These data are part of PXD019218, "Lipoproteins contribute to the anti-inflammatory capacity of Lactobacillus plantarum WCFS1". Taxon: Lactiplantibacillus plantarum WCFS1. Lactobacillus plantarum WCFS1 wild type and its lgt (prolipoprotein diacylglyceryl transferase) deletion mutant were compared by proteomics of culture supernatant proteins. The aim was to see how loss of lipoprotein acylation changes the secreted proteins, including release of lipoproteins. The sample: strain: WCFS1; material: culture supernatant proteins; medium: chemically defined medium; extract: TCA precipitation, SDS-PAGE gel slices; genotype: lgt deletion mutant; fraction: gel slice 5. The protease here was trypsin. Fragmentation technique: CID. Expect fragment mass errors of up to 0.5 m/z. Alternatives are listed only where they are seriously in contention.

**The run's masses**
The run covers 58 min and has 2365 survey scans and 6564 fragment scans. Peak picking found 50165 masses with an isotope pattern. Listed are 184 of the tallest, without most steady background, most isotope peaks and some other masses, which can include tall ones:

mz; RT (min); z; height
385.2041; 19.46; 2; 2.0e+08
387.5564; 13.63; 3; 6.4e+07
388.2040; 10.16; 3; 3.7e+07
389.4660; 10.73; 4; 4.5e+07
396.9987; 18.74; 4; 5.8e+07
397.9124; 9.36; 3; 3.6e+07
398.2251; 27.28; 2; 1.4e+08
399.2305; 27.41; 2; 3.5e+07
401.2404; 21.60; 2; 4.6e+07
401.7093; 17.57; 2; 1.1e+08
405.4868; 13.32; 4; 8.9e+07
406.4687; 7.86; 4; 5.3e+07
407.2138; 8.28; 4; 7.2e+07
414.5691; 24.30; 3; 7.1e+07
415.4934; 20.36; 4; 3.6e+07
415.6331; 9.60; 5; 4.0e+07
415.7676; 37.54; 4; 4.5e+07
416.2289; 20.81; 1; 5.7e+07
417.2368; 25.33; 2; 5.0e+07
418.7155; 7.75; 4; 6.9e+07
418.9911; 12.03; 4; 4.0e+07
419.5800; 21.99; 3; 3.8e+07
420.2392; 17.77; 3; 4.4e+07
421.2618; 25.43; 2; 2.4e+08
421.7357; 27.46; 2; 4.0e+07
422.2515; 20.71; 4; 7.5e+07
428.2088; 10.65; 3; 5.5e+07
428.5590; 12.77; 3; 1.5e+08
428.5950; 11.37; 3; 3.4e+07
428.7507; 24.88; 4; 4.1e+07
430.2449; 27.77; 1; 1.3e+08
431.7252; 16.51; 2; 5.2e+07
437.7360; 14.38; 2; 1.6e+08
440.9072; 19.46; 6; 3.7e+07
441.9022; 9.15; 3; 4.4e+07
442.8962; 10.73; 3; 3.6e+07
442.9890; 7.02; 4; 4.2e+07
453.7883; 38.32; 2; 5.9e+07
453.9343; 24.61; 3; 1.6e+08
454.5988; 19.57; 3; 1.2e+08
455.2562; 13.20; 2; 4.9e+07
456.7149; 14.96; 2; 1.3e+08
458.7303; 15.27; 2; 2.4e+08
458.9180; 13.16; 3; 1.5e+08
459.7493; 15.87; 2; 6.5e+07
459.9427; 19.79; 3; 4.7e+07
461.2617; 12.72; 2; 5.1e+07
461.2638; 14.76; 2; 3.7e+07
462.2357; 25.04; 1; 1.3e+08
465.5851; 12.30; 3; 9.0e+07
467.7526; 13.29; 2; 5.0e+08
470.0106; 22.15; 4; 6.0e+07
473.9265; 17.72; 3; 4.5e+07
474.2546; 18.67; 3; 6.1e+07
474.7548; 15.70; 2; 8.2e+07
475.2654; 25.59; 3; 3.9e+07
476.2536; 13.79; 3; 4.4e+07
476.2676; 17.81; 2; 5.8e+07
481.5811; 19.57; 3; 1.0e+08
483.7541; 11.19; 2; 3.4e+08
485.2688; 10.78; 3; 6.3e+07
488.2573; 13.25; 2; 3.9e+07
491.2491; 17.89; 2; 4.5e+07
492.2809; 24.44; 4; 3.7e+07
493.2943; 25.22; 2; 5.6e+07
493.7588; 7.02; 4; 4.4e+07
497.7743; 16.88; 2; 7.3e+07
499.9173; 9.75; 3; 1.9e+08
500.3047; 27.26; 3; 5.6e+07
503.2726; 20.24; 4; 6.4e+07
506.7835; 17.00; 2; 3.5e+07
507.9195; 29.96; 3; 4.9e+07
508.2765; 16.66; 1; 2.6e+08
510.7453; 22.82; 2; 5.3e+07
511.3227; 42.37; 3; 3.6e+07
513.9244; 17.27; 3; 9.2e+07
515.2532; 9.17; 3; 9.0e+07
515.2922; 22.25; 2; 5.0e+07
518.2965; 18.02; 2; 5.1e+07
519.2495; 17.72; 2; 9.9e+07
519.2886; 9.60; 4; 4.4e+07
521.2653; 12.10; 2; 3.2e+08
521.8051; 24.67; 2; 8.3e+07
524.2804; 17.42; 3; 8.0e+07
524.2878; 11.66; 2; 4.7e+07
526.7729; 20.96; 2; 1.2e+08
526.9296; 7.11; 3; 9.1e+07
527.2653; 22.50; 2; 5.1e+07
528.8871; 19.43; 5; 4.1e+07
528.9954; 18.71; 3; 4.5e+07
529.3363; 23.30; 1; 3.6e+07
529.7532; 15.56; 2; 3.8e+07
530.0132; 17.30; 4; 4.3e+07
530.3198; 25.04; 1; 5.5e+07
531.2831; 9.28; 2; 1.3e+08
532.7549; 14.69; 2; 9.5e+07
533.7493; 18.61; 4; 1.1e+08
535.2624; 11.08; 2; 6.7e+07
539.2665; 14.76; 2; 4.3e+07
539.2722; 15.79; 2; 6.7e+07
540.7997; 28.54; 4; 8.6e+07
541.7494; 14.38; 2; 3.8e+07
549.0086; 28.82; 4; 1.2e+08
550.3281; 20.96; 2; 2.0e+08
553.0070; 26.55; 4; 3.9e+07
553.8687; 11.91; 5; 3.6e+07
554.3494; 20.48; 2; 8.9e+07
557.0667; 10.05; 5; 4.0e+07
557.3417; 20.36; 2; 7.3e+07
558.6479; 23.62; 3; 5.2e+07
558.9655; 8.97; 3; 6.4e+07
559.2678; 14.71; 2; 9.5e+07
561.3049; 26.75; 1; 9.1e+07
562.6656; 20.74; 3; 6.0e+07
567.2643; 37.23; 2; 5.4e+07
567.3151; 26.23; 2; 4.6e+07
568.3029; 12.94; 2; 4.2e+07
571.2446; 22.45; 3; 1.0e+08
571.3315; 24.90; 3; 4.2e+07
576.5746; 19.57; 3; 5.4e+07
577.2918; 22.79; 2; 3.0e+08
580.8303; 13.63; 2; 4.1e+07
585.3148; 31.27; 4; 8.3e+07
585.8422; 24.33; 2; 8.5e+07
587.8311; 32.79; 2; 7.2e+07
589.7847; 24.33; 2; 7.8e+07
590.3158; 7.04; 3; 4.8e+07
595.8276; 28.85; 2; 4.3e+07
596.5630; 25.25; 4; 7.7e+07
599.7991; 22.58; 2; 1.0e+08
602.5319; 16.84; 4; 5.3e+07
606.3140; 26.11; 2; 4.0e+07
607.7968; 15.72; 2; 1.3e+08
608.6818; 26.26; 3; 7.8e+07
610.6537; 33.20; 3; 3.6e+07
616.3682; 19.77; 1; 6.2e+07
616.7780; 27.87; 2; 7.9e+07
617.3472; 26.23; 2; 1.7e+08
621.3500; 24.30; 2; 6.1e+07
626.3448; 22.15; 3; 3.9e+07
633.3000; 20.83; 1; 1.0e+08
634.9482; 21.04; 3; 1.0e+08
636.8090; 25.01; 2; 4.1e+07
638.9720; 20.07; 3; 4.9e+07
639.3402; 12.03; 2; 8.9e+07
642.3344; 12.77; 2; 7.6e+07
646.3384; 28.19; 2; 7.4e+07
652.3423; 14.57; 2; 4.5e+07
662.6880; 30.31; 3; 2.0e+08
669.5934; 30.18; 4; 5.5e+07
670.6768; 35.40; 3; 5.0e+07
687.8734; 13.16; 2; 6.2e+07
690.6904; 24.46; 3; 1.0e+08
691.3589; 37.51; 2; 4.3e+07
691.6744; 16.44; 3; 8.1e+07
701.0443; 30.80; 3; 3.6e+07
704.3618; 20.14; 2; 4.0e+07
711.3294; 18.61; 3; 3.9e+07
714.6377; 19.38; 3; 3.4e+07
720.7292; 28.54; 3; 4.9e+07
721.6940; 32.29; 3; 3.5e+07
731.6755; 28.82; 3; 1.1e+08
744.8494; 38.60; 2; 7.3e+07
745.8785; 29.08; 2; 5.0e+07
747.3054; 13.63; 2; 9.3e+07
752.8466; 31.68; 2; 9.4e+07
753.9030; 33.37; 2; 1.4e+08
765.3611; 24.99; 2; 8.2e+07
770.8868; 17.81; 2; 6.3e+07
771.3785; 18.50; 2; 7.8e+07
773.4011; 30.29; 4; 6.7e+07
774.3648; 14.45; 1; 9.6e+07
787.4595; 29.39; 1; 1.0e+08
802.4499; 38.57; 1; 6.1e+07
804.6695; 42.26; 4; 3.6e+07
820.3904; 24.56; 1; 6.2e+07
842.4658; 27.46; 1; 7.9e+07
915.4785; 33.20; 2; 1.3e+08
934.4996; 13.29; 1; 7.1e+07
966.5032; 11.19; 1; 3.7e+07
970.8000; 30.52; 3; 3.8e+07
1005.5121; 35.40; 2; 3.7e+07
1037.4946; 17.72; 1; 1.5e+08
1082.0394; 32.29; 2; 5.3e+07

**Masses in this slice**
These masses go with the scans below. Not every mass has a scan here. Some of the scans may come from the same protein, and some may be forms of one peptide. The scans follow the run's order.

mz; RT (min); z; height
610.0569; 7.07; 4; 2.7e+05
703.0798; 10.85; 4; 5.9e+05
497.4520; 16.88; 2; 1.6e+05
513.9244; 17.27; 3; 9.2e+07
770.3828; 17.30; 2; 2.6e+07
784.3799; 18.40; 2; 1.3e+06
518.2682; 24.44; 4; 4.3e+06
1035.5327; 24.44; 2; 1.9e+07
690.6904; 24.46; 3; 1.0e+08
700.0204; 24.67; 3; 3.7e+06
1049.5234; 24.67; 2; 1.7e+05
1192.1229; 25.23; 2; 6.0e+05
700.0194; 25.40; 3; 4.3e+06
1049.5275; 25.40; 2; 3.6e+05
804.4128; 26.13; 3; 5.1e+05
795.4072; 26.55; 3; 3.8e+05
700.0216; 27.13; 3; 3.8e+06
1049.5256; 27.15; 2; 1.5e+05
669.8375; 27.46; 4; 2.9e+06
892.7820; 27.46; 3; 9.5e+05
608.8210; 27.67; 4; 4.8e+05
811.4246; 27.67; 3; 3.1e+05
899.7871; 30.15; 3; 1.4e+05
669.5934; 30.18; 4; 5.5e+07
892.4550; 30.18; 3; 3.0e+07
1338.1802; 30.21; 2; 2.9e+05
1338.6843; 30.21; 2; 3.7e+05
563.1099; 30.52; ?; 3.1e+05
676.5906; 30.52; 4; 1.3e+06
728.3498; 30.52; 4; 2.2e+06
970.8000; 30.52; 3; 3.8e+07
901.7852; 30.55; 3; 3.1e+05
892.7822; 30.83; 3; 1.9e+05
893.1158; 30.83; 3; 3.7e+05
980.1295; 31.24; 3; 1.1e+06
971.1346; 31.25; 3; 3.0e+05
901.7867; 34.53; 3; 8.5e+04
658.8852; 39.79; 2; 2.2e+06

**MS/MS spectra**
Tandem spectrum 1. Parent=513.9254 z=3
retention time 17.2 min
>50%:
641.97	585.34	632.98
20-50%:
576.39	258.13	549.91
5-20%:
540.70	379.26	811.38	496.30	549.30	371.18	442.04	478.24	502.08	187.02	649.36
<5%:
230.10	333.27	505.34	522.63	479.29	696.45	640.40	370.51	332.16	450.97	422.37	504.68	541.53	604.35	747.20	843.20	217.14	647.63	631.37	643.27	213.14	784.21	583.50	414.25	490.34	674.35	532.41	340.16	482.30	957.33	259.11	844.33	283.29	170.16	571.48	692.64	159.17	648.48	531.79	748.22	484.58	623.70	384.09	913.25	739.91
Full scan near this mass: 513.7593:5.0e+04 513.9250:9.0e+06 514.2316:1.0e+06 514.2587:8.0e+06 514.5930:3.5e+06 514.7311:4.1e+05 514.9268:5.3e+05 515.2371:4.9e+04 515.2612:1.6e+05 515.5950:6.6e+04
Proposed peptide: AWIAGKESGGSYSAR
Match probability: 99%
Protein: Putative cell wall hydrolase LytN (LPJSA22_03333, A0A1E3KPR1)
Fragment annotation: 333.27 -> y3; 496.30 -> y4; 640.40 -> y6; 549.91 -> y11(2+); 585.34 -> y12(2+); 641.97 -> y13(2+); 258.13 -> b2; 371.18 -> b3; 450.97 -> b9(2+); 604.35 -> b12(2+); 478.24 -> y4-H2O; 540.70 -> y11-H2O(2+); 576.39 -> y12-H2O(2+); 632.98 -> y13-H2O(2+); 230.10 -> a2

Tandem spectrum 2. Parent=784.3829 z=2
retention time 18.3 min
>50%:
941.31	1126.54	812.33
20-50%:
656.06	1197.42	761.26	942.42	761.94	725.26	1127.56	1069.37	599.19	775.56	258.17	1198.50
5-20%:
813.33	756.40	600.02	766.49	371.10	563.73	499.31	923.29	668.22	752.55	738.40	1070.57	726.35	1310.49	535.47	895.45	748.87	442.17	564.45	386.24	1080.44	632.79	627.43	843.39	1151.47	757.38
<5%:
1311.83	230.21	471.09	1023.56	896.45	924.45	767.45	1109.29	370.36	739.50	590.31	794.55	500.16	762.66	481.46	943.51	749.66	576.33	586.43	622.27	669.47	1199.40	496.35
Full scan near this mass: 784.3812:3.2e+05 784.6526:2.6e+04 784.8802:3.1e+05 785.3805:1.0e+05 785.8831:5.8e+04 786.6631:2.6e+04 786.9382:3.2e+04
Against scan 1, the neutral mass is about 28.00 Da heavier. Shared peaks include that scan's b2, b3 and y4. Shifted by that mass, divided by the ion's charge: that scan's y6 to 668.22, y11(2+) to 563.73, y13(2+) to 656.06.
Proposed peptide: AWIAGKESGGS[+27.9949]YSAR
Match probability: 75%
Alternative assignments: AWIAGKESGGSYS[+27.9949]AR (prob. 15%); anything else (prob. 10%)
Protein: Putative cell wall hydrolase LytN (LPJSA22_03333, A0A1E3KPR1)
Fragment annotation under the best match: 496.35 -> y4; 668.22 -> y6; 725.26 -> y7; 812.33 -> y8; 941.31 -> y9; 1069.37 -> y10; 1126.54 -> y11; 563.73 -> y11(2+); 1197.42 -> y12; 1310.49 -> y13; 656.06 -> y13(2+); 748.87 -> y14(2+); 258.17 -> b2; 371.10 -> b3; 442.17 -> b4; 499.31 -> b5; 627.43 -> b6; 756.40 -> b7; 843.39 -> b8; 923.29 -> y9-H2O; 738.40 -> b7-H2O; 230.21 -> a2; 599.19 -> y12(2+) or a6; 775.56 -> p-H2O(2+); 500.16 -> b5 isotope; 726.35 -> y7 isotope; 739.50 -> b7-H2O isotope; 757.38 -> b7 isotope; 813.33 -> y8 isotope; 942.42 -> y9 isotope; 1070.57 -> y10 isotope; 1127.56 -> y11 isotope; 1198.50 -> y12 isotope

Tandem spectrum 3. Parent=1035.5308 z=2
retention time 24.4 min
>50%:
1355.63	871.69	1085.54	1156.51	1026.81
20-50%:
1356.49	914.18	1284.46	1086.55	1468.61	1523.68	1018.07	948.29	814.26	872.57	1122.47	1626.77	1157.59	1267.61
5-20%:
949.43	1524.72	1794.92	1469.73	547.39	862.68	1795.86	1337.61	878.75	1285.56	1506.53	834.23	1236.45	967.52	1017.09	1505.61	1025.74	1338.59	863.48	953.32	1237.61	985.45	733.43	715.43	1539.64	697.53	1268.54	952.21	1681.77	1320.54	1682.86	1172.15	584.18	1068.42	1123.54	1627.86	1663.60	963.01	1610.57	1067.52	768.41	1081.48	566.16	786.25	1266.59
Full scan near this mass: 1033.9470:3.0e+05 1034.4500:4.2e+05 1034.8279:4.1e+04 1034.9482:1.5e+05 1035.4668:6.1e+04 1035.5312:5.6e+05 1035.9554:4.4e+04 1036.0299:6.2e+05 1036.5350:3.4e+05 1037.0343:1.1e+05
Proposed peptide: AGDTVSAIAQAHNTSVSAIEK
Match probability: 99%
Protein: Putative cell wall hydrolase LytN (LPJSA22_03333, A0A1E3KPR1)
Fragment annotation: 547.39 -> y5; 733.43 -> y7; 834.23 -> y8; 948.29 -> y9; 1085.54 -> y10; 1156.51 -> y11; 1284.46 -> y12; 1355.63 -> y13; 1468.61 -> y14; 1539.64 -> y15; 1626.77 -> y16; 715.43 -> b8; 786.25 -> b9; 985.45 -> b11; 1122.47 -> b12; 1236.45 -> b13; 1337.61 -> b14; 1523.68 -> b16; 1610.57 -> b17; 1681.77 -> b18; 1794.92 -> b19; 1067.52 -> y10-H2O; 1068.42 -> y10-NH3; 1266.59 -> y12-H2O; 1267.61 -> y12-NH3; 584.18 -> b7-H2O; 768.41 -> b9-H2O; 967.52 -> b11-H2O; 1320.54 -> b14-NH3; 1505.61 -> b16-H2O; 1506.53 -> b16-NH3; 1663.60 -> b18-H2O; 914.18 -> y18(2+) or b10; 1026.81 -> p-H2O(2+); 949.43 -> y9 isotope; 1086.55 -> y10 isotope; 1123.54 -> b12 isotope; 1157.59 -> y11 isotope; 1237.61 -> b13 isotope; 1268.54 -> y12-NH3 isotope; 1285.56 -> y12 isotope; 1338.59 -> b14 isotope; 1356.49 -> y13 isotope; 1469.73 -> y14 isotope; 1524.72 -> b16 isotope; 1627.86 -> y16 isotope; 1682.86 -> b18 isotope; 1795.86 -> b19 isotope

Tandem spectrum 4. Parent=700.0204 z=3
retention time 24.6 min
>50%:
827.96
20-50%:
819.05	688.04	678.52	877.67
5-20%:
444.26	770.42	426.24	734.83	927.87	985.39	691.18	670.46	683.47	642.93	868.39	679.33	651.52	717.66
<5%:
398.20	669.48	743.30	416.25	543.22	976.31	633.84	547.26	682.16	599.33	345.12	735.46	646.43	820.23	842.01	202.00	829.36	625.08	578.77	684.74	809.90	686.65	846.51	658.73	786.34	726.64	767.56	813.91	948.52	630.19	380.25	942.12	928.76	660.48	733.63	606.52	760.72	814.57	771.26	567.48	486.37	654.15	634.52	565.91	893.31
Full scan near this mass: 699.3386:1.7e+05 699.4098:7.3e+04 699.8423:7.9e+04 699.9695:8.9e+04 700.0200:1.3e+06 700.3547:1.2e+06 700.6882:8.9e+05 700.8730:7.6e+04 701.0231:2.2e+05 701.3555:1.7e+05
Proposed peptide: AGDTVS[+27.9949]AIAQAHNTSVSAIEK
Match probability: 90%
Protein: Putative cell wall hydrolase LytN (LPJSA22_03333, A0A1E3KPR1)
Fragment annotation: 547.26 -> y5; 646.43 -> y6; 543.22 -> y10(2+); 578.77 -> y11(2+); 642.93 -> y12(2+); 678.52 -> y13(2+); 734.83 -> y14(2+); 770.42 -> y15(2+); 827.96 -> y16(2+); 877.67 -> y17(2+); 345.12 -> b4; 444.26 -> b5; 743.30 -> b8; 683.47 -> b14(2+); 819.05 -> y16-H2O(2+); 426.24 -> b5-H2O

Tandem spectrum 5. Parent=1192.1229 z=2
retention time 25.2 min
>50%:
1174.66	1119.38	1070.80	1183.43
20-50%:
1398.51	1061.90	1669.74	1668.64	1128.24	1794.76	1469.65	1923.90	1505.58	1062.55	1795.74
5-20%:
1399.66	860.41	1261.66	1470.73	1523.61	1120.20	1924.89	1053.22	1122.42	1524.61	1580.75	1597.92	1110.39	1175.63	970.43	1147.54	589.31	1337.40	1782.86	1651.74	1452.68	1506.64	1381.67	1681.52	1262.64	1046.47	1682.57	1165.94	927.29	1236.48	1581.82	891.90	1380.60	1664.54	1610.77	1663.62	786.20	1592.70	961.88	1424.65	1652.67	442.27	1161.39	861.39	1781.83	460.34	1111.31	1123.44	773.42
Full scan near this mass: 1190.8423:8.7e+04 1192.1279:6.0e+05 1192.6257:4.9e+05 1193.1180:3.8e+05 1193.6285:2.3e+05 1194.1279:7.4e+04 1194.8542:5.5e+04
Compared with scan 3, this peptide measures about 313.18 Da heavier. The peaks in common include scan 3's b9, b12, b13, b14, b16, b17 and b19. Shifted by that mass: scan 3's y5 to 860.41 (y8 here), y7 to 1046.47 (y10 here), y8 to 1147.54 (y11 here), y9 to 1261.66 (y12 here), y10 to 1398.51 (y13 here).
Proposed peptide: AGDTVSAIAQAHNTSVSAIEKANK
Match probability: 99%
Protein: Putative cell wall hydrolase LytN (LPJSA22_03333, A0A1E3KPR1)
Fragment annotation: 460.34 -> y4; 589.31 -> y5; 773.42 -> y7; 860.41 -> y8; 1046.47 -> y10; 1147.54 -> y11; 1261.66 -> y12; 1398.51 -> y13; 1469.65 -> y14; 1668.64 -> y16; 1781.83 -> y17; 891.90 -> y17(2+); 970.43 -> y19(2+); 1070.80 -> y21(2+); 1128.24 -> y22(2+); 786.20 -> b9; 1122.42 -> b12; 1236.48 -> b13; 1337.40 -> b14; 1424.65 -> b15; 1523.61 -> b16; 1610.77 -> b17; 1794.76 -> b19; 1923.90 -> b20; 1061.90 -> b22(2+); 442.27 -> y4-H2O; 1380.60 -> y13-H2O; 1381.67 -> y13-NH3; 1452.68 -> y14-NH3; 1580.75 -> y15-NH3; 1651.74 -> y16-NH3; 1505.58 -> b16-H2O; 1592.70 -> b17-H2O; 1663.62 -> b18-H2O; 1119.38 -> b23(2+) or y22-H2O(2+); 1183.43 -> p-H2O(2+); 861.39 -> y8 isotope; 1123.44 -> b12 isotope; 1262.64 -> y12 isotope; 1399.66 -> y13 isotope; 1470.73 -> y14 isotope; 1524.61 -> b16 isotope; 1581.82 -> y15-NH3 isotope; 1652.67 -> y16-NH3 isotope; 1664.54 -> b18-H2O isotope; 1669.74 -> y16 isotope; 1795.74 -> b19 isotope; 1924.89 -> b20 isotope

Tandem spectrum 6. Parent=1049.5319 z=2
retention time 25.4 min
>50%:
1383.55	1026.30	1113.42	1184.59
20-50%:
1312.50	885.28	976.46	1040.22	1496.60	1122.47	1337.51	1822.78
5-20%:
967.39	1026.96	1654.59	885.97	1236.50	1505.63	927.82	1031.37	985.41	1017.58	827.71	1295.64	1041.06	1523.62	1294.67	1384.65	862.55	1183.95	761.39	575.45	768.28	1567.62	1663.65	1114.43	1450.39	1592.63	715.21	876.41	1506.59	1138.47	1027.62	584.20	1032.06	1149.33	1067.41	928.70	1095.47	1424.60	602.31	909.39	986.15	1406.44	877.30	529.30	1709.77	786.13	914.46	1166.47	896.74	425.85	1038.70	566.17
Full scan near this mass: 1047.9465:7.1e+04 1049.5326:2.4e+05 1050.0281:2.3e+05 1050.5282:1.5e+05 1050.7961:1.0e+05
Compared with scan 3, the neutral mass is about 28.00 Da heavier. Recurring here: scan 3's b8, b11, b12, b13, b14 and b16. Shifted by that mass: scan 3's b18 to 1709.77, b19 to 1822.78, y7 to 761.39, y9 to 976.46, y10 to 1113.42.
Proposed peptide: AGDTVSAIAQAHNTSVS[+27.9949]AIEK
Match probability: 85%
Alternative assignments: anything else (prob. 15%)
Protein: Putative cell wall hydrolase LytN (LPJSA22_03333, A0A1E3KPR1)
Fragment annotation: 761.39 -> y7; 976.46 -> y9; 1113.42 -> y10; 1184.59 -> y11; 1312.50 -> y12; 1383.55 -> y13; 1496.60 -> y14; 1567.62 -> y15; 1654.59 -> y16; 827.71 -> y16(2+); 927.82 -> y18(2+); 602.31 -> b7; 715.21 -> b8; 914.46 -> b10; 985.41 -> b11; 1122.47 -> b12; 1236.50 -> b13; 1337.51 -> b14; 1424.60 -> b15; 1523.62 -> b16; 1709.77 -> b18; 1822.78 -> b19; 1095.47 -> y10-H2O; 1166.47 -> y11-H2O; 584.20 -> b7-H2O; 768.28 -> b9-H2O; 967.39 -> b11-H2O; 1406.44 -> b15-H2O; 1505.63 -> b16-H2O; 1040.22 -> p-H2O(2+); 1114.43 -> y10 isotope; 1384.65 -> y13 isotope

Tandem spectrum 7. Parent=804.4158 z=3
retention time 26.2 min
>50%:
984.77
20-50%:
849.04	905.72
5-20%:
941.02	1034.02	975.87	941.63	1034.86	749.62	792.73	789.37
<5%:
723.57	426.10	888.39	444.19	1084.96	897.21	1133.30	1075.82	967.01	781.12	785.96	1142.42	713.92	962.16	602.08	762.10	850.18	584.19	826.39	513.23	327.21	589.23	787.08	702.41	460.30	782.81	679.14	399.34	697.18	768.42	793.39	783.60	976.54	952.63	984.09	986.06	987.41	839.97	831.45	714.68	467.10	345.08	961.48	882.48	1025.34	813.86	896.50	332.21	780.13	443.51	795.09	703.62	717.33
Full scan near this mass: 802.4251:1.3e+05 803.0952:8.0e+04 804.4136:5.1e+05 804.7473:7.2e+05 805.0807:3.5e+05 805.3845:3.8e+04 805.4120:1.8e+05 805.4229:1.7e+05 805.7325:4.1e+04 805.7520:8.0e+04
Compared with scan 5, this peptide measures about 27.99 Da heavier. The peaks in common include scan 5's y5. Shifted by that mass, divided by the ion's charge: scan 5's y8 to 888.39, y17(2+) to 905.72, y19(2+) to 984.77.
Proposed peptide: AGDTVSAIAQAHNTSVS[+27.9949]AIEKANK
Match probability: 80%
Alternative assignments: AGDTVSAIAQAHNTS[+27.9949]VSAIEKANK (prob. 5%); anything else (prob. 15%)
Protein: Putative cell wall hydrolase LytN (LPJSA22_03333, A0A1E3KPR1)
Fragment annotation under the best match: 589.23 -> y5; 888.39 -> y8; 713.92 -> y13(2+); 849.04 -> y16(2+); 905.72 -> y17(2+); 941.02 -> y18(2+); 984.77 -> y19(2+); 1034.02 -> y20(2+); 444.19 -> b5; 602.08 -> b7; 426.10 -> b5-H2O; 513.23 -> b6-H2O; 584.19 -> b7-H2O

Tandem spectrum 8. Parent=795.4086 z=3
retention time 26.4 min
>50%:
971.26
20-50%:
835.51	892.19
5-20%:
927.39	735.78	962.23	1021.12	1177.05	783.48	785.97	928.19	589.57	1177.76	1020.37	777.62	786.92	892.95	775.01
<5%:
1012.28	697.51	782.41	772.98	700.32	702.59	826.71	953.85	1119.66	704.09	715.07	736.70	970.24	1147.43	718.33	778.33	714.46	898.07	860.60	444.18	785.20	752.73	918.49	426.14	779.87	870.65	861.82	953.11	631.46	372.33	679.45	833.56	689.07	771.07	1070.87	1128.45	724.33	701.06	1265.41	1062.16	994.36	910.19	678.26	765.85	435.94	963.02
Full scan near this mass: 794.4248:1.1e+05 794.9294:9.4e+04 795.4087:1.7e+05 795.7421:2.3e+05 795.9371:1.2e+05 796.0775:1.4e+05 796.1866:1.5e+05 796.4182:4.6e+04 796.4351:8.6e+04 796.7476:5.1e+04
Compared with scan 5, the neutral mass is about 0.97 Da heavier. The peaks in common include that scan's y11, y17(2+) and y22(2+).
Proposed peptide: AGDTVSAIAQAHN[+0.9840]TSVSAIEKANK
Match probability: 80%
Alternative assignments: AGDTVSAIAQ[+0.9840]AHNTSVSAIEKANK (prob. 10%)
Protein: Putative cell wall hydrolase LytN (LPJSA22_03333, A0A1E3KPR1)
Fragment annotation under the best match: 1147.43 -> y11; 700.32 -> y13(2+); 735.78 -> y14(2+); 835.51 -> y16(2+); 892.19 -> y17(2+); 927.39 -> y18(2+); 971.26 -> y19(2+); 1128.45 -> y22(2+); 444.18 -> b5; 426.14 -> b5-H2O

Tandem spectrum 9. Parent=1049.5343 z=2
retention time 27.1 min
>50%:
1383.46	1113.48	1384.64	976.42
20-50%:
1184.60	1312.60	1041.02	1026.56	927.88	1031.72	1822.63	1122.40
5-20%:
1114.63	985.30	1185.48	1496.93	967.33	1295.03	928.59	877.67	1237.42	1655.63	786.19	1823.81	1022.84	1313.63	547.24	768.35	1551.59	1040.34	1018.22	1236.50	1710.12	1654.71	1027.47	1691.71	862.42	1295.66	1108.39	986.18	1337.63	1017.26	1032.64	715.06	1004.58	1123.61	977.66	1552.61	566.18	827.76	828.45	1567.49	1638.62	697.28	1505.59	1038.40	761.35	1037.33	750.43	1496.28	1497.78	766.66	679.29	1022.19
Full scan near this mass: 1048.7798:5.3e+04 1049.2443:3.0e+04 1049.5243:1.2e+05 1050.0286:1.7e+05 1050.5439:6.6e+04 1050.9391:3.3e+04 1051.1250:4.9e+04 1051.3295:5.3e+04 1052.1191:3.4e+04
The same precursor as scan 6, but 2 min later. A modification may sit on another residue here, which would move the fragments between the two sites. The peaks in common include scan 6's y10, y11, y12, y13, y15, y16, y16(2+) and y18(2+).
Proposed peptide: AGDTVSAIAQAHNTS[+27.9949]VSAIEK
Match probability: 80%
Alternative assignments: AGDTVSAIAQAHNTSVS[+27.9949]AIEK (prob. 5%); anything else (prob. 15%)
Protein: Putative cell wall hydrolase LytN (LPJSA22_03333, A0A1E3KPR1)
Fragment annotation under the best match: 547.24 -> y5; 761.35 -> y7; 862.42 -> y8; 976.42 -> y9; 1113.48 -> y10; 1184.60 -> y11; 1312.60 -> y12; 1383.46 -> y13; 1567.49 -> y15; 1654.71 -> y16; 827.76 -> y16(2+); 877.67 -> y17(2+); 927.88 -> y18(2+); 715.06 -> b8; 786.19 -> b9; 985.30 -> b11; 1122.40 -> b12; 1236.50 -> b13; 1337.63 -> b14; 1551.59 -> b16; 1638.62 -> b17; 1822.63 -> b19; 697.28 -> b8-H2O; 768.35 -> b9-H2O; 967.33 -> b11-H2O; 1691.71 -> b18-H2O; 1040.34 -> p-H2O(2+); 986.18 -> b11 isotope; 1114.63 -> y10 isotope; 1185.48 -> y11 isotope; 1313.63 -> y12 isotope; 1384.64 -> y13 isotope; 1552.61 -> b16 isotope; 1655.63 -> y16 isotope; 1823.81 -> b19 isotope

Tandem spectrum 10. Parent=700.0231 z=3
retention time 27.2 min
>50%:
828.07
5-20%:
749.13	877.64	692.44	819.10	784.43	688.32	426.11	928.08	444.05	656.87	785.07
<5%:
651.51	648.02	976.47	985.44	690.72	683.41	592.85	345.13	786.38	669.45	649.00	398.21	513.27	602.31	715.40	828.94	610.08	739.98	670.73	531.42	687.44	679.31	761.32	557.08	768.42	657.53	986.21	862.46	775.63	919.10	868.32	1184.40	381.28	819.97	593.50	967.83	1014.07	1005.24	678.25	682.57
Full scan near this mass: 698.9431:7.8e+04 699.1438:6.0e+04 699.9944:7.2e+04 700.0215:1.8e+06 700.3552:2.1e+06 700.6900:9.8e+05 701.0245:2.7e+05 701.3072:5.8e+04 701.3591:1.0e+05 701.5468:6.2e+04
Proposed peptide: AGDTVSAIAQAHNTSVS[+27.9949]AIEK
Match probability: 45%
Alternative assignments: AGDTVSAIAQAHNTS[+27.9949]VSAIEK (prob. 40%); anything else (prob. 15%)
Protein: Putative cell wall hydrolase LytN (LPJSA22_03333, A0A1E3KPR1)
Fragment annotation under the best match: 592.85 -> y11(2+); 656.87 -> y12(2+); 692.44 -> y13(2+); 749.13 -> y14(2+); 784.43 -> y15(2+); 828.07 -> y16(2+); 877.64 -> y17(2+); 928.08 -> y18(2+); 345.13 -> b4; 444.05 -> b5; 602.31 -> b7; 715.40 -> b8; 786.38 -> b9; 669.45 -> b14(2+); 648.02 -> y12-H2O(2+); 683.41 -> y13-H2O(2+); 819.10 -> y16-H2O(2+); 426.11 -> b5-H2O; 513.27 -> b6-H2O

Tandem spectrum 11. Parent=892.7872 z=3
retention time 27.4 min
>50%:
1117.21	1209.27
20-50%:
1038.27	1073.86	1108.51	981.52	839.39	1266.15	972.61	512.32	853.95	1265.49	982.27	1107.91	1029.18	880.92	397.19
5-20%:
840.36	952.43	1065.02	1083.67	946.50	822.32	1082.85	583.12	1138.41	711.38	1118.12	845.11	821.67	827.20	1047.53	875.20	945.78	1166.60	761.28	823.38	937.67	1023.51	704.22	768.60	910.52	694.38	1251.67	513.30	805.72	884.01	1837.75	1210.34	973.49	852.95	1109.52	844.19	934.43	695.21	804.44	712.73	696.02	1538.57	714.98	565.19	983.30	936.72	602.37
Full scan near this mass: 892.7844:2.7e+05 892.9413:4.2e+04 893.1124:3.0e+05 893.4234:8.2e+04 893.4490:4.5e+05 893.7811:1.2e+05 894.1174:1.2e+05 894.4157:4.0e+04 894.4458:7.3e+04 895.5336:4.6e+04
Proposed peptide: AGDTVSAIAADHNTTIDAIQQAN[+0.9840]HLK
Match probability: 90%
Alternative assignments: AGDTVSAIAADHNTTIDAIQQ[+0.9840]ANHLK (prob. 5%)
Protein: a variant or close relative of Putative cell wall hydrolase LytN (LPJSA22_03333, A0A1E3KPR1)
Fragment annotation under the best match: 397.19 -> y3; 512.32 -> y4; 583.12 -> y5; 711.38 -> y6; 839.39 -> y7; 952.43 -> y8; 1023.51 -> y9; 1138.41 -> y10; 1251.67 -> y11; 852.95 -> y15(2+); 945.78 -> y17(2+); 981.52 -> y18(2+); 1038.27 -> y19(2+); 1073.86 -> y20(2+); 1117.21 -> y21(2+); 1166.60 -> y22(2+); 602.37 -> b7; 1538.57 -> b16; 827.20 -> b17(2+); 1837.75 -> b19; 1047.53 -> b21(2+); 1082.85 -> b22(2+); 1209.27 -> b24(2+); 565.19 -> y5-H2O; 694.38 -> y6-NH3; 822.32 -> y7-NH3; 934.43 -> y8-H2O; 936.72 -> y17-H2O(2+); 1029.18 -> y19-H2O(2+); 853.95 -> b18-H2O(2+); 910.52 -> y16(2+) or b19-H2O(2+); 972.61 -> b11 or y18-H2O(2+); 1108.51 -> y21-NH3(2+) or y21-H2O(2+); 1265.49 -> b25(2+) or y24-H2O(2+); 513.30 -> y4 isotope; 823.38 -> y7-NH3 isotope; 840.36 -> y7 isotope

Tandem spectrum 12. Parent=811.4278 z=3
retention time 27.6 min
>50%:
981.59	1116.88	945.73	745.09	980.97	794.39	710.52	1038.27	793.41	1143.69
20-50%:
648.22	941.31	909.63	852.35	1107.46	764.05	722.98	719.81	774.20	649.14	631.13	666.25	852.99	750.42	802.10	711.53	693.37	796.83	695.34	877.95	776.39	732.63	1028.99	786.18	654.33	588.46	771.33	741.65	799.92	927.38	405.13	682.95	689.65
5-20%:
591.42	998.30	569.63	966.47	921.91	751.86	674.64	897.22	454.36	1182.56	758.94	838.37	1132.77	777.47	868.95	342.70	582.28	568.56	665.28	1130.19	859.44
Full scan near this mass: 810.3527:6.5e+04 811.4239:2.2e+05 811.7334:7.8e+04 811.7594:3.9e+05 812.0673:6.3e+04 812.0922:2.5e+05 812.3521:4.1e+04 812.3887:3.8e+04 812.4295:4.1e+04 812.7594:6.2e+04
Proposed peptide: TVSAIAADHNTTIDAIQQANHLK
Match probability: 99%
Protein: a variant or close relative of Putative cell wall hydrolase LytN (LPJSA22_03333, A0A1E3KPR1)
Fragment annotation: 582.28 -> y5; 710.52 -> y6; 838.37 -> y7; 852.35 -> y15(2+); 945.73 -> y17(2+); 980.97 -> y18(2+); 1116.88 -> y21(2+); 745.09 -> y21(3+); 1182.56 -> b12; 648.22 -> b13(2+); 741.65 -> b15(2+); 1143.69 -> b22(2+); 693.37 -> y6-NH3; 454.36 -> b5-H2O; 711.53 -> y6 isotope

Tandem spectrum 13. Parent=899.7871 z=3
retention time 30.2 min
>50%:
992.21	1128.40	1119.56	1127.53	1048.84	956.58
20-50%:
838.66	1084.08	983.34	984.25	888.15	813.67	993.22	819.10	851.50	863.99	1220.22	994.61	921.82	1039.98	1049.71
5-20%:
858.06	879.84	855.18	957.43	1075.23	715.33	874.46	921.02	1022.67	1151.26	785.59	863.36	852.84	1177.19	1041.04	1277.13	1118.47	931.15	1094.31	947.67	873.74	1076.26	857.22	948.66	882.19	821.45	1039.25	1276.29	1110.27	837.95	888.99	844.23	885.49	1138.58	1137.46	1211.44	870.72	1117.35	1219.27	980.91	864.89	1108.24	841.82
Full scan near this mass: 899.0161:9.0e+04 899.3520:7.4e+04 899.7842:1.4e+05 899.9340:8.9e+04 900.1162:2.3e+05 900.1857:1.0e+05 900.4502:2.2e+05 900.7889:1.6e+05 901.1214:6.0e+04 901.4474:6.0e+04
Against scan 11, the neutral mass is about 21.00 Da heavier. Moved by the same mass, divided by the ion's charge: scan 11's y17(2+) to 956.58, y18(2+) to 992.21, y19(2+) to 1048.84, y20(2+) to 1084.08, y21(2+) to 1127.53.
Proposed peptide: AGDTVSAIAADHNTTIDAIQQANHLK + a sodium ion in place of a proton (+21.982 Da) (site open)
Match probability: 90%
Protein: a variant or close relative of Putative cell wall hydrolase LytN (LPJSA22_03333, A0A1E3KPR1)
Fragment annotation: 1022.67 -> y9; 1137.46 -> y10; 921.02 -> y16(2+); 956.58 -> y17(2+); 992.21 -> y18(2+); 1048.84 -> y19(2+); 1084.08 -> y20(2+); 1127.53 -> y21(2+); 1177.19 -> y22(2+); 715.33 -> b8; 1094.31 -> b22(2+); 1151.26 -> b23(2+); 813.67 -> b24(3+); 838.66 -> b17(2+) or y7; 994.61 -> b20(2+) or b11; 1276.29 -> b25(2+) or y24-H2O(2+)

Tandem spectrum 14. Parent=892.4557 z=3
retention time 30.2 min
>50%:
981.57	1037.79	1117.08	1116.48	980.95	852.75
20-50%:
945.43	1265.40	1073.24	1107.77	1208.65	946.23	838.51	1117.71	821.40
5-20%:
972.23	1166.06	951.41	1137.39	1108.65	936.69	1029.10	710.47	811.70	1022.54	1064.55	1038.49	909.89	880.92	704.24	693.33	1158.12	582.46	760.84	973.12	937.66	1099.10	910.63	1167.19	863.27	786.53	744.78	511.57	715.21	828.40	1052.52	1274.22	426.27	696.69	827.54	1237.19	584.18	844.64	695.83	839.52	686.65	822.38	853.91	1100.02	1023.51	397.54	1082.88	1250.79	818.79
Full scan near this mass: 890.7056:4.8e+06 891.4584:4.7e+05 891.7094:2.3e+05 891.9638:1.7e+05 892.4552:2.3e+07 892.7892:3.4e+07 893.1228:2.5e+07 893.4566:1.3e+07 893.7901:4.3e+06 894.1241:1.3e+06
Compared with scan 11, the neutral mass is about 0.99 Da lighter. The peaks in common include scan 11's b17(2+), b22(2+), y15(2+), y17(2+) and y19(2+).
Proposed peptide: AGDTVSAIAADHNTTIDAIQQANHLK
Match probability: 99%
Protein: a variant or close relative of Putative cell wall hydrolase LytN (LPJSA22_03333, A0A1E3KPR1)
Fragment annotation: 582.46 -> y5; 710.47 -> y6; 838.51 -> y7; 951.41 -> y8; 1022.54 -> y9; 1137.39 -> y10; 1250.79 -> y11; 852.75 -> y15(2+); 909.89 -> y16(2+); 945.43 -> y17(2+); 980.95 -> y18(2+); 1037.79 -> y19(2+); 1073.24 -> y20(2+); 1116.48 -> y21(2+); 744.78 -> y21(3+); 1166.06 -> y22(2+); 811.70 -> y23(3+); 1274.22 -> y24(2+); 715.21 -> b8; 827.54 -> b17(2+); 1082.88 -> b22(2+); 1208.65 -> b24(2+); 1265.40 -> b25(2+); 693.33 -> y6-NH3; 821.40 -> y7-NH3; 426.27 -> b5-H2O; 584.18 -> b7-H2O; 704.24 -> b15-H2O(2+); 760.84 -> b16-H2O(2+); 1038.49 -> b21-H2O(2+); 972.23 -> b11 or y18-H2O(2+); 822.38 -> y7-NH3 isotope; 839.52 -> y7 isotope; 1023.51 -> y9 isotope

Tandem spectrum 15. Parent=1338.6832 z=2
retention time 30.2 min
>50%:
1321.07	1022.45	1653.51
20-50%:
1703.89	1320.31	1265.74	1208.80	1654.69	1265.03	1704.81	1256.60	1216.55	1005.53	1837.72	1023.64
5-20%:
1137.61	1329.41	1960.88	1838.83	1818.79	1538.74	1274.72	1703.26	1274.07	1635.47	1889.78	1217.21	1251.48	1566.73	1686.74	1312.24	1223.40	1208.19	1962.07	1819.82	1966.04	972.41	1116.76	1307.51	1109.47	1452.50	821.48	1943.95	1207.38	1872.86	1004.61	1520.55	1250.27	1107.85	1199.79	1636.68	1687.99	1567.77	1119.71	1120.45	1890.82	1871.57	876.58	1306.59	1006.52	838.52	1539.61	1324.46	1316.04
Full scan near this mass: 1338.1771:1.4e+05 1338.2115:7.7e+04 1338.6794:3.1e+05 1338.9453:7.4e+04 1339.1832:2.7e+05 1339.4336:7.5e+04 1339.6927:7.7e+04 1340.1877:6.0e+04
Proposed peptide: AGDTVSAIAADHNTTIDAIQQANHLK via the M+1 peak
Match probability: 99%
Protein: a variant or close relative of Putative cell wall hydrolase LytN (LPJSA22_03333, A0A1E3KPR1)
Fragment annotation: 838.52 -> y7; 1022.45 -> y9; 1137.61 -> y10; 1452.50 -> y13; 1566.73 -> y14; 1703.89 -> y15; 1818.79 -> y16; 1889.78 -> y17; 1960.88 -> y18; 1116.76 -> y21(2+); 1216.55 -> y23(2+); 1274.07 -> y24(2+); 972.41 -> b11; 1109.47 -> b12; 1223.40 -> b13; 1324.46 -> b14; 1538.74 -> b16; 1653.51 -> b17; 1837.72 -> b19; 1966.04 -> b20; 1208.80 -> b24(2+); 1004.61 -> y9-H2O; 1005.53 -> y9-NH3; 1119.71 -> y10-H2O; 1120.45 -> y10-NH3; 1686.74 -> y15-NH3; 1872.86 -> y17-NH3; 1943.95 -> y18-NH3; 1306.59 -> b14-H2O; 1307.51 -> b14-NH3; 1520.55 -> b16-H2O; 1265.03 -> b25(2+) or y24-H2O(2+); 1329.41 -> p-H2O(2+); 1006.52 -> y9-NH3 isotope; 1023.64 -> y9 isotope; 1539.61 -> b16 isotope; 1567.77 -> y14 isotope; 1654.69 -> b17 isotope; 1704.81 -> y15 isotope; 1838.83 -> b19 isotope; 1890.82 -> y17 isotope; 1962.07 -> y18 isotope

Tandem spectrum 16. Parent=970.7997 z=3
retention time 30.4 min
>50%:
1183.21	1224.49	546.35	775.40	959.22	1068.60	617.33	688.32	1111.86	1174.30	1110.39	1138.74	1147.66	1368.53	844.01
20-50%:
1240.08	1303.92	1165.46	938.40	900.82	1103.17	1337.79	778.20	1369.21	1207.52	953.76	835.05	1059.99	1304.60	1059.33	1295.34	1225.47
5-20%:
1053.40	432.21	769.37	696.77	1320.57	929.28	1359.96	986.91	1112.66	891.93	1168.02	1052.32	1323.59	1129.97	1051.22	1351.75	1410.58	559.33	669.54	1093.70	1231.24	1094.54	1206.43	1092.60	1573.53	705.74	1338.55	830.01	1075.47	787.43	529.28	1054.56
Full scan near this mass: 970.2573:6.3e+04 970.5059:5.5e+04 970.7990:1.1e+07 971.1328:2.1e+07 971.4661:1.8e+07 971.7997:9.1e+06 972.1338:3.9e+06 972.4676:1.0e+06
Proposed peptide: NGQYIGKYQLSASYLNGDYSAANQER
Match probability: 99%
Protein: Putative cell wall hydrolase LytN (LPJSA22_03333, A0A1E3KPR1)
Fragment annotation: 432.21 -> y3; 546.35 -> y4; 617.33 -> y5; 688.32 -> y6; 775.40 -> y7; 938.40 -> y8; 1053.40 -> y9; 1110.39 -> y10; 1224.49 -> y11; 1337.79 -> y12; 669.54 -> y12(2+); 830.01 -> y15(2+); 1075.47 -> y19(2+); 1168.02 -> y21(2+); 1165.46 -> b10; 1323.59 -> b12; 1410.58 -> b13; 705.74 -> b13(2+); 787.43 -> b14(2+); 844.01 -> b15(2+); 900.82 -> b16(2+); 986.91 -> b18(2+); 1068.60 -> b19(2+); 1111.86 -> b20(2+); 1147.66 -> b21(2+); 1183.21 -> b22(2+); 1240.08 -> b23(2+); 1303.92 -> b24(2+); 1368.53 -> b25(2+); 529.28 -> y4-NH3; 1206.43 -> y11-H2O; 1207.52 -> y11-NH3; 1320.57 -> y12-NH3; 559.33 -> b5-NH3; 835.05 -> b15-H2O(2+); 891.93 -> b16-H2O(2+); 1103.17 -> b20-H2O(2+); 1231.24 -> b23-H2O(2+); 1295.34 -> b24-H2O(2+); 1059.99 -> b19-NH3(2+) or b19-H2O(2+); 1054.56 -> y9 isotope; 1225.47 -> y11 isotope

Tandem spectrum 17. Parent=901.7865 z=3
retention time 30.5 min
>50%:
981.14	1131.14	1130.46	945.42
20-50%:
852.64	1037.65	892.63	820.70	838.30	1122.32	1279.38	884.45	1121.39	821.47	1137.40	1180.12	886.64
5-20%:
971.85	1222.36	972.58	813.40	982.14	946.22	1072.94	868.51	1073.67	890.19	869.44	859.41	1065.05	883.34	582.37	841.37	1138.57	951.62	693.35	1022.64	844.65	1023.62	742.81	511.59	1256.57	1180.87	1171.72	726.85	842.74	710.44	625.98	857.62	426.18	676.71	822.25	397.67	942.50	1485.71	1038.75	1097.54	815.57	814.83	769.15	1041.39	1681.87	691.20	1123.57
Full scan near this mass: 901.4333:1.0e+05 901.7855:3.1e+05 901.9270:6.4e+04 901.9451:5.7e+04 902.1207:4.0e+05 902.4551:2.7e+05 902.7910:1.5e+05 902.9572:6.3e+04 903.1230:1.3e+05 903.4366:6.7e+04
Relative to scan 14, the neutral mass is about 27.99 Da heavier. Shared peaks include scan 14's y7, y8, y9, y15(2+), y17(2+), y18(2+), y19(2+) and y20(2+). Shifted by that mass, divided by the ion's charge: that scan's b17(2+) to 841.37, b24(2+) to 1222.36, y21(2+) to 1130.46, y22(2+) to 1180.12.
Proposed peptide: AGDTVS[+27.9949]AIAADHNTTIDAIQQANHLK
Match probability: 90%
Protein: a variant or close relative of Putative cell wall hydrolase LytN (LPJSA22_03333, A0A1E3KPR1)
Fragment annotation: 582.37 -> y5; 710.44 -> y6; 838.30 -> y7; 951.62 -> y8; 1022.64 -> y9; 726.85 -> y13(2+); 852.64 -> y15(2+); 945.42 -> y17(2+); 981.14 -> y18(2+); 1037.65 -> y19(2+); 1072.94 -> y20(2+); 1130.46 -> y21(2+); 1180.12 -> y22(2+); 676.71 -> b14(2+); 1681.87 -> b17; 841.37 -> b17(2+); 1222.36 -> b24(2+); 815.57 -> b24(3+); 814.83 -> y23-H2O(3+); 426.18 -> b5-H2O; 625.98 -> y11(2+) or b13(2+); 1137.40 -> y10 or b12

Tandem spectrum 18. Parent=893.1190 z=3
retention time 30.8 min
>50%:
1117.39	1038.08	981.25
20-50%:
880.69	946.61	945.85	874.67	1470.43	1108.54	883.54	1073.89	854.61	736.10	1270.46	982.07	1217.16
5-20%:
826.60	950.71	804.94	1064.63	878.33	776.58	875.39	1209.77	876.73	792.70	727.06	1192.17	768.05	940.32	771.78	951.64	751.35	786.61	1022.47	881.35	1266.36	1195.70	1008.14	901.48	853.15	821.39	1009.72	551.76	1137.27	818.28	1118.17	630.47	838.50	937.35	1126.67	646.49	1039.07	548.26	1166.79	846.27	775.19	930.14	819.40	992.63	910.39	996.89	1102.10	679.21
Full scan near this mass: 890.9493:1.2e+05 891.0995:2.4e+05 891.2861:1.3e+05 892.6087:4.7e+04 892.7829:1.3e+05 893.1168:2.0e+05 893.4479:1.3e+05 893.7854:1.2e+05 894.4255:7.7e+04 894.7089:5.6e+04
Proposed peptide: AGDTVSAIAADHN[+0.9840]TTIDAIQQANHLK via the M+1 peak
Match probability: 80%
Alternative assignments: anything else (prob. 20%)
Protein: a variant or close relative of Putative cell wall hydrolase LytN (LPJSA22_03333, A0A1E3KPR1), if the peptide is right
Fragment annotation: 838.50 -> y7; 1022.47 -> y9; 727.06 -> y13(2+); 853.15 -> y15(2+); 910.39 -> y16(2+); 945.85 -> y17(2+); 981.25 -> y18(2+); 1038.08 -> y19(2+); 1073.89 -> y20(2+); 1117.39 -> y21(2+); 1166.79 -> y22(2+); 1217.16 -> y23(2+); 821.39 -> y7-NH3

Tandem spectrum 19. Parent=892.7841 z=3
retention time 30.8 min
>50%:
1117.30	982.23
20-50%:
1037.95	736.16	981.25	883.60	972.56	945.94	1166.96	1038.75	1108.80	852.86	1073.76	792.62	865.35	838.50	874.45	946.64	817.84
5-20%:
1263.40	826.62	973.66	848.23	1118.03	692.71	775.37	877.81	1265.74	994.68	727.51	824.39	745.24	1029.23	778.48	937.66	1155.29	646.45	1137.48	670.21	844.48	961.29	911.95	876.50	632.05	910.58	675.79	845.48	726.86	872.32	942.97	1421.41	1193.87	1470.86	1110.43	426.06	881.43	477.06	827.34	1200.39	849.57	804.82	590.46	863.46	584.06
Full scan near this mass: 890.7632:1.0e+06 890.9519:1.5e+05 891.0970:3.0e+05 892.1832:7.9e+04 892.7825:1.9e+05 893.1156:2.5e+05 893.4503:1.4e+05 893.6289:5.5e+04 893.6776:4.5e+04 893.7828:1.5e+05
The same precursor as scan 11, but 3 min later. A modification may sit on another residue here, which would move the fragments between the two sites. Shared peaks include that scan's y15(2+), y17(2+), y18(2+), y19(2+), y20(2+), y21(2+) and y22(2+).
Proposed peptide: AGDTVSAIAADHN[+0.9840]TTIDAIQQANHLK
Match probability: 90%
Protein: a variant or close relative of Putative cell wall hydrolase LytN (LPJSA22_03333, A0A1E3KPR1)
Fragment annotation: 838.50 -> y7; 1137.48 -> y10; 726.86 -> y13(2+); 852.86 -> y15(2+); 910.58 -> y16(2+); 945.94 -> y17(2+); 981.25 -> y18(2+); 1037.95 -> y19(2+); 1073.76 -> y20(2+); 1117.30 -> y21(2+); 745.24 -> y21(3+); 1166.96 -> y22(2+); 863.46 -> b18(2+); 584.06 -> b7-H2O; 972.56 -> b11 or y18-H2O(2+); 1265.74 -> b25(2+) or y24-H2O(2+)

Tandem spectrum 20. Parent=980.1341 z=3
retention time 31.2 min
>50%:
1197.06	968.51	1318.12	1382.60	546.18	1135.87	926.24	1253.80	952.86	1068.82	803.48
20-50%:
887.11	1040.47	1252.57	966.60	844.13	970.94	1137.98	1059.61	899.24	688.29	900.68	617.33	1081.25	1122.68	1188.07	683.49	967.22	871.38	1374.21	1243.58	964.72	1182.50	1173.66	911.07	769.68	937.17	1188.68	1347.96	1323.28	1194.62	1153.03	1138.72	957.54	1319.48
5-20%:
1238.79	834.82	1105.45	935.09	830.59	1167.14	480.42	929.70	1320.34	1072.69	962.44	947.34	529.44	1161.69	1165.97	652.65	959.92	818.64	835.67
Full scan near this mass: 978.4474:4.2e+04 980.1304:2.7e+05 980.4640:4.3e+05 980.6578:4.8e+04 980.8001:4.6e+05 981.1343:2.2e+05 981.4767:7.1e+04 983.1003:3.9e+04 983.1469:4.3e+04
Compared with scan 16, this peptide measures about 28.00 Da heavier. Shared peaks include scan 16's b19(2+), y4, y5 and y6. Shifted by that mass, divided by the ion's charge: scan 16's b21(2+) to 1161.69, b22(2+) to 1197.06, b24(2+) to 1318.12, b25(2+) to 1382.60, y7 to 803.48.
Proposed peptide: NGQYIGKYQLSASYLNGDYS[+27.9949]AANQER
Match probability: 90%
Protein: Putative cell wall hydrolase LytN (LPJSA22_03333, A0A1E3KPR1)
Fragment annotation: 546.18 -> y4; 617.33 -> y5; 688.29 -> y6; 803.48 -> y7; 966.60 -> y8; 1081.25 -> y9; 683.49 -> y12(2+); 887.11 -> y16(2+); 769.68 -> y20(3+); 1182.50 -> y21(2+); 1238.79 -> y22(2+); 929.70 -> b17(2+); 1068.82 -> b19(2+); 1161.69 -> b21(2+); 1197.06 -> b22(2+); 1318.12 -> b24(2+); 1382.60 -> b25(2+); 834.82 -> y15-H2O(2+) or b15-H2O(2+); 844.13 -> b15(2+) or y15(2+); 1252.57 -> y11 or b11

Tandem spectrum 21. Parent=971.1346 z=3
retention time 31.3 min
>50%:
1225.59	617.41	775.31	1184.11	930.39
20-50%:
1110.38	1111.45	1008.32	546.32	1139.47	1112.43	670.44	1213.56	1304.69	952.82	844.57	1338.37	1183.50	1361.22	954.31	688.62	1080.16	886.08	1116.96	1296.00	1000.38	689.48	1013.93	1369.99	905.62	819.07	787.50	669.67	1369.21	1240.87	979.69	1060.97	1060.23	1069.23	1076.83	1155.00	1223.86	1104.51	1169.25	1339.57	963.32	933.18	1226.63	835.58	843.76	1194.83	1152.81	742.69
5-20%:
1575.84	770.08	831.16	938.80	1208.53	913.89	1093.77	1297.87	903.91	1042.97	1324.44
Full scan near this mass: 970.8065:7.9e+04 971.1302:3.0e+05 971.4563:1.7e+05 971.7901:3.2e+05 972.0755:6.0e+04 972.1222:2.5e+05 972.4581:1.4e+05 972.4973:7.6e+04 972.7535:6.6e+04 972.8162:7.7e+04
Compared with scan 16, this peptide measures about 1.00 Da heavier. Recurring here: that scan's b14(2+), b22(2+), y4, y5, y6, y7 and y10.
Proposed peptide: NGQYIGKYQLSASYLN[+0.9840]GDYSAANQER
Match probability: 85%
Alternative assignments: anything else (prob. 15%)
Protein: Putative cell wall hydrolase LytN (LPJSA22_03333, A0A1E3KPR1)
Fragment annotation: 546.32 -> y4; 617.41 -> y5; 688.62 -> y6; 775.31 -> y7; 1110.38 -> y10; 1225.59 -> y11; 1338.37 -> y12; 787.50 -> b14(2+); 1069.23 -> b19(2+); 1183.50 -> b22(2+); 1240.87 -> b23(2+); 1304.69 -> b24(2+); 1369.21 -> b25(2+); 1208.53 -> y11-NH3; 1297.87 -> y23-H2O(2+); 1060.23 -> b19-H2O(2+); 930.39 -> y17(2+) or b17(2+); 1111.45 -> y10 isotope; 1226.63 -> y11 isotope; 1339.57 -> y12 isotope

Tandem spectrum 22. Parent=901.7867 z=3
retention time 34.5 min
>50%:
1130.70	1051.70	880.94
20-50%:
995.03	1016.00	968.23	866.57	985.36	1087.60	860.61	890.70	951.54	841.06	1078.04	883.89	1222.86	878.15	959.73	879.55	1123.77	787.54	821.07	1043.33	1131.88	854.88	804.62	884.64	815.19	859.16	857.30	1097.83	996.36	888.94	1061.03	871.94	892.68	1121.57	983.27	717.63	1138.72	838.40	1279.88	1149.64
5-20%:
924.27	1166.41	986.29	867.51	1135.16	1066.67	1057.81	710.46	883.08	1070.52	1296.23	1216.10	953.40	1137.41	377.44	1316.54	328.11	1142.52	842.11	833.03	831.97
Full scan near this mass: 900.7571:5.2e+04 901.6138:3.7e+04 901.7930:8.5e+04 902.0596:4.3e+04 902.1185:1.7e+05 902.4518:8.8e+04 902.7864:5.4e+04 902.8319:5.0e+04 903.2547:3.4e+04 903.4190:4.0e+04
Proposed peptide: AGDTVSAIAADHNTT[+27.9949]IDAIQQANHLK
Match probability: 45%
Alternative assignments: AGDTVSAIAADHNT[+27.9949]TIDAIQQANHLK (prob. 40%); anything else (prob. 15%)
Protein: a variant or close relative of Putative cell wall hydrolase LytN (LPJSA22_03333, A0A1E3KPR1)
Fragment annotation under the best match: 710.46 -> y6; 838.40 -> y7; 951.54 -> y8; 1137.41 -> y10; 866.57 -> y15(2+); 959.73 -> y17(2+); 995.03 -> y18(2+); 1051.70 -> y19(2+); 1130.70 -> y21(2+); 821.07 -> y23(3+); 1316.54 -> y25(2+); 878.15 -> y25(3+); 857.30 -> b10; 1222.86 -> b24(2+)

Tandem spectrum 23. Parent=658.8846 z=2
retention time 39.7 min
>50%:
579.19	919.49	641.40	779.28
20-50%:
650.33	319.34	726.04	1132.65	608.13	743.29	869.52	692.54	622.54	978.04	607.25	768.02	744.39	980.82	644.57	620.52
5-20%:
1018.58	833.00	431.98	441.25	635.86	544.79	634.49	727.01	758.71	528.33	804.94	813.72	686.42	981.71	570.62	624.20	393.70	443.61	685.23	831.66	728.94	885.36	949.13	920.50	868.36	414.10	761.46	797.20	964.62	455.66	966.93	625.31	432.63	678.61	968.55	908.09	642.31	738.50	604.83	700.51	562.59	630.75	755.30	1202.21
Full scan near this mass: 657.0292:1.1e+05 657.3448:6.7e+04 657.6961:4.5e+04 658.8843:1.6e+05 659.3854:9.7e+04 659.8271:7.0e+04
Proposed peptide: LANVNLIFIGDK
Match probability: 99%
Protein: Putative cell wall hydrolase LytN (LPJSA22_03333, A0A1E3KPR1)
Fragment annotation: 319.34 -> y3; 579.19 -> y5; 692.54 -> y6; 919.49 -> y8; 1018.58 -> y9; 1132.65 -> y10; 738.50 -> b7; 885.36 -> b8; 650.33 -> p-H2O(2+); 920.50 -> y8 isotope

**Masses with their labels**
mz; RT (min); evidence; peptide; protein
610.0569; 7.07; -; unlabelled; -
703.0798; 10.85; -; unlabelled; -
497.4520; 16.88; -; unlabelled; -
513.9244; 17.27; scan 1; AWIAGKESGGSYSAR; Putative cell wall hydrolase LytN (A0A1E3KPR1)
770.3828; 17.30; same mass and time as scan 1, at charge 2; AWIAGKESGGSYSAR; Putative cell wall hydrolase LytN (A0A1E3KPR1)
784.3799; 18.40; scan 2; AWIAGKESGGS[+27.9949]YSAR (site uncertain); Putative cell wall hydrolase LytN (A0A1E3KPR1)
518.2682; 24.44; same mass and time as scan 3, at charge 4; AGDTVSAIAQAHNTSVSAIEK; Putative cell wall hydrolase LytN (A0A1E3KPR1)
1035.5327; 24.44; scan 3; AGDTVSAIAQAHNTSVSAIEK; Putative cell wall hydrolase LytN (A0A1E3KPR1)
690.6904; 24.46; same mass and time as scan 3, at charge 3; AGDTVSAIAQAHNTSVSAIEK; Putative cell wall hydrolase LytN (A0A1E3KPR1)
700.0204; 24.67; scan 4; AGDTVS[+27.9949]AIAQAHNTSVSAIEK; Putative cell wall hydrolase LytN (A0A1E3KPR1)
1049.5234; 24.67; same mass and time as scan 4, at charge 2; AGDTVS[+27.9949]AIAQAHNTSVSAIEK; Putative cell wall hydrolase LytN (A0A1E3KPR1)
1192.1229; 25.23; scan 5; AGDTVSAIAQAHNTSVSAIEKANK; Putative cell wall hydrolase LytN (A0A1E3KPR1)
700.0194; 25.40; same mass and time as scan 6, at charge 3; AGDTVSAIAQAHNTSVS[+27.9949]AIEK; Putative cell wall hydrolase LytN (A0A1E3KPR1)
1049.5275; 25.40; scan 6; AGDTVSAIAQAHNTSVS[+27.9949]AIEK; Putative cell wall hydrolase LytN (A0A1E3KPR1)
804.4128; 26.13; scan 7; AGDTVSAIAQAHNTSVS[+27.9949]AIEKANK (site uncertain); Putative cell wall hydrolase LytN (A0A1E3KPR1)
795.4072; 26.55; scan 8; AGDTVSAIAQAHN[+0.9840]TSVSAIEKANK (site uncertain); Putative cell wall hydrolase LytN (A0A1E3KPR1)
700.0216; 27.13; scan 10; AGDTVSAIAQAHNTSVS[+27.9949]AIEK (site uncertain); Putative cell wall hydrolase LytN (A0A1E3KPR1)
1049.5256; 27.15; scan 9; AGDTVSAIAQAHNTS[+27.9949]VSAIEK (site uncertain); Putative cell wall hydrolase LytN (A0A1E3KPR1)
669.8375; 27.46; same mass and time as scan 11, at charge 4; AGDTVSAIAADHNTTIDAIQQAN[+0.9840]HLK (site uncertain); a variant or close relative of Putative cell wall hydrolase LytN (A0A1E3KPR1)
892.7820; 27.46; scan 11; AGDTVSAIAADHNTTIDAIQQAN[+0.9840]HLK (site uncertain); a variant or close relative of Putative cell wall hydrolase LytN (A0A1E3KPR1)
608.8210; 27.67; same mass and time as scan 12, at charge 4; TVSAIAADHNTTIDAIQQANHLK; a variant or close relative of Putative cell wall hydrolase LytN (A0A1E3KPR1)
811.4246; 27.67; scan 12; TVSAIAADHNTTIDAIQQANHLK; a variant or close relative of Putative cell wall hydrolase LytN (A0A1E3KPR1)
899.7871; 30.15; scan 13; AGDTVSAIAADHNTTIDAIQQANHLK with a sodium ion in place of a proton (+21.982 Da); the site is not settled; a variant or close relative of Putative cell wall hydrolase LytN (A0A1E3KPR1)
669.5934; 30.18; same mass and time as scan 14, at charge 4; AGDTVSAIAADHNTTIDAIQQANHLK; a variant or close relative of Putative cell wall hydrolase LytN (A0A1E3KPR1)
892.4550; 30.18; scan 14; AGDTVSAIAADHNTTIDAIQQANHLK; a variant or close relative of Putative cell wall hydrolase LytN (A0A1E3KPR1)
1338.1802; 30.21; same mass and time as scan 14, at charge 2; AGDTVSAIAADHNTTIDAIQQANHLK; a variant or close relative of Putative cell wall hydrolase LytN (A0A1E3KPR1)
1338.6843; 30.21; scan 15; AGDTVSAIAADHNTTIDAIQQANHLK via the M+1 peak; a variant or close relative of Putative cell wall hydrolase LytN (A0A1E3KPR1)
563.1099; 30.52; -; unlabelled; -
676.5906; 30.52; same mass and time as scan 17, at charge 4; AGDTVS[+27.9949]AIAADHNTTIDAIQQANHLK; a variant or close relative of Putative cell wall hydrolase LytN (A0A1E3KPR1)
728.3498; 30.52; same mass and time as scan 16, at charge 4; NGQYIGKYQLSASYLNGDYSAANQER; Putative cell wall hydrolase LytN (A0A1E3KPR1)
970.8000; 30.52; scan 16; NGQYIGKYQLSASYLNGDYSAANQER; Putative cell wall hydrolase LytN (A0A1E3KPR1)
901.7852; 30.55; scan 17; AGDTVS[+27.9949]AIAADHNTTIDAIQQANHLK; a variant or close relative of Putative cell wall hydrolase LytN (A0A1E3KPR1)
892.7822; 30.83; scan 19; AGDTVSAIAADHN[+0.9840]TTIDAIQQANHLK; a variant or close relative of Putative cell wall hydrolase LytN (A0A1E3KPR1)
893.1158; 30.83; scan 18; AGDTVSAIAADHN[+0.9840]TTIDAIQQANHLK via the M+1 peak (uncertain); a variant or close relative of Putative cell wall hydrolase LytN (A0A1E3KPR1), if the peptide is right
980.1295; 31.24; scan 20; NGQYIGKYQLSASYLNGDYS[+27.9949]AANQER; Putative cell wall hydrolase LytN (A0A1E3KPR1)
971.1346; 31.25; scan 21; NGQYIGKYQLSASYLN[+0.9840]GDYSAANQER; Putative cell wall hydrolase LytN (A0A1E3KPR1)
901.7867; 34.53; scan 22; AGDTVSAIAADHNTT[+27.9949]IDAIQQANHLK (site uncertain); a variant or close relative of Putative cell wall hydrolase LytN (A0A1E3KPR1)
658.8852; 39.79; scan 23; LANVNLIFIGDK; Putative cell wall hydrolase LytN (A0A1E3KPR1)

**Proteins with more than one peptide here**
- Scans 1, 2, 3, 4, 5, 6, 7, 8, 9, 10, 11, 12, 13, 14, 15, 16, 17, 19, 20, 21, 22 and 23: 7 peptides of Putative cell wall hydrolase LytN (LPJSA22_03333, A0A1E3KPR1) or of its close relatives. Scan 18 may belong here too.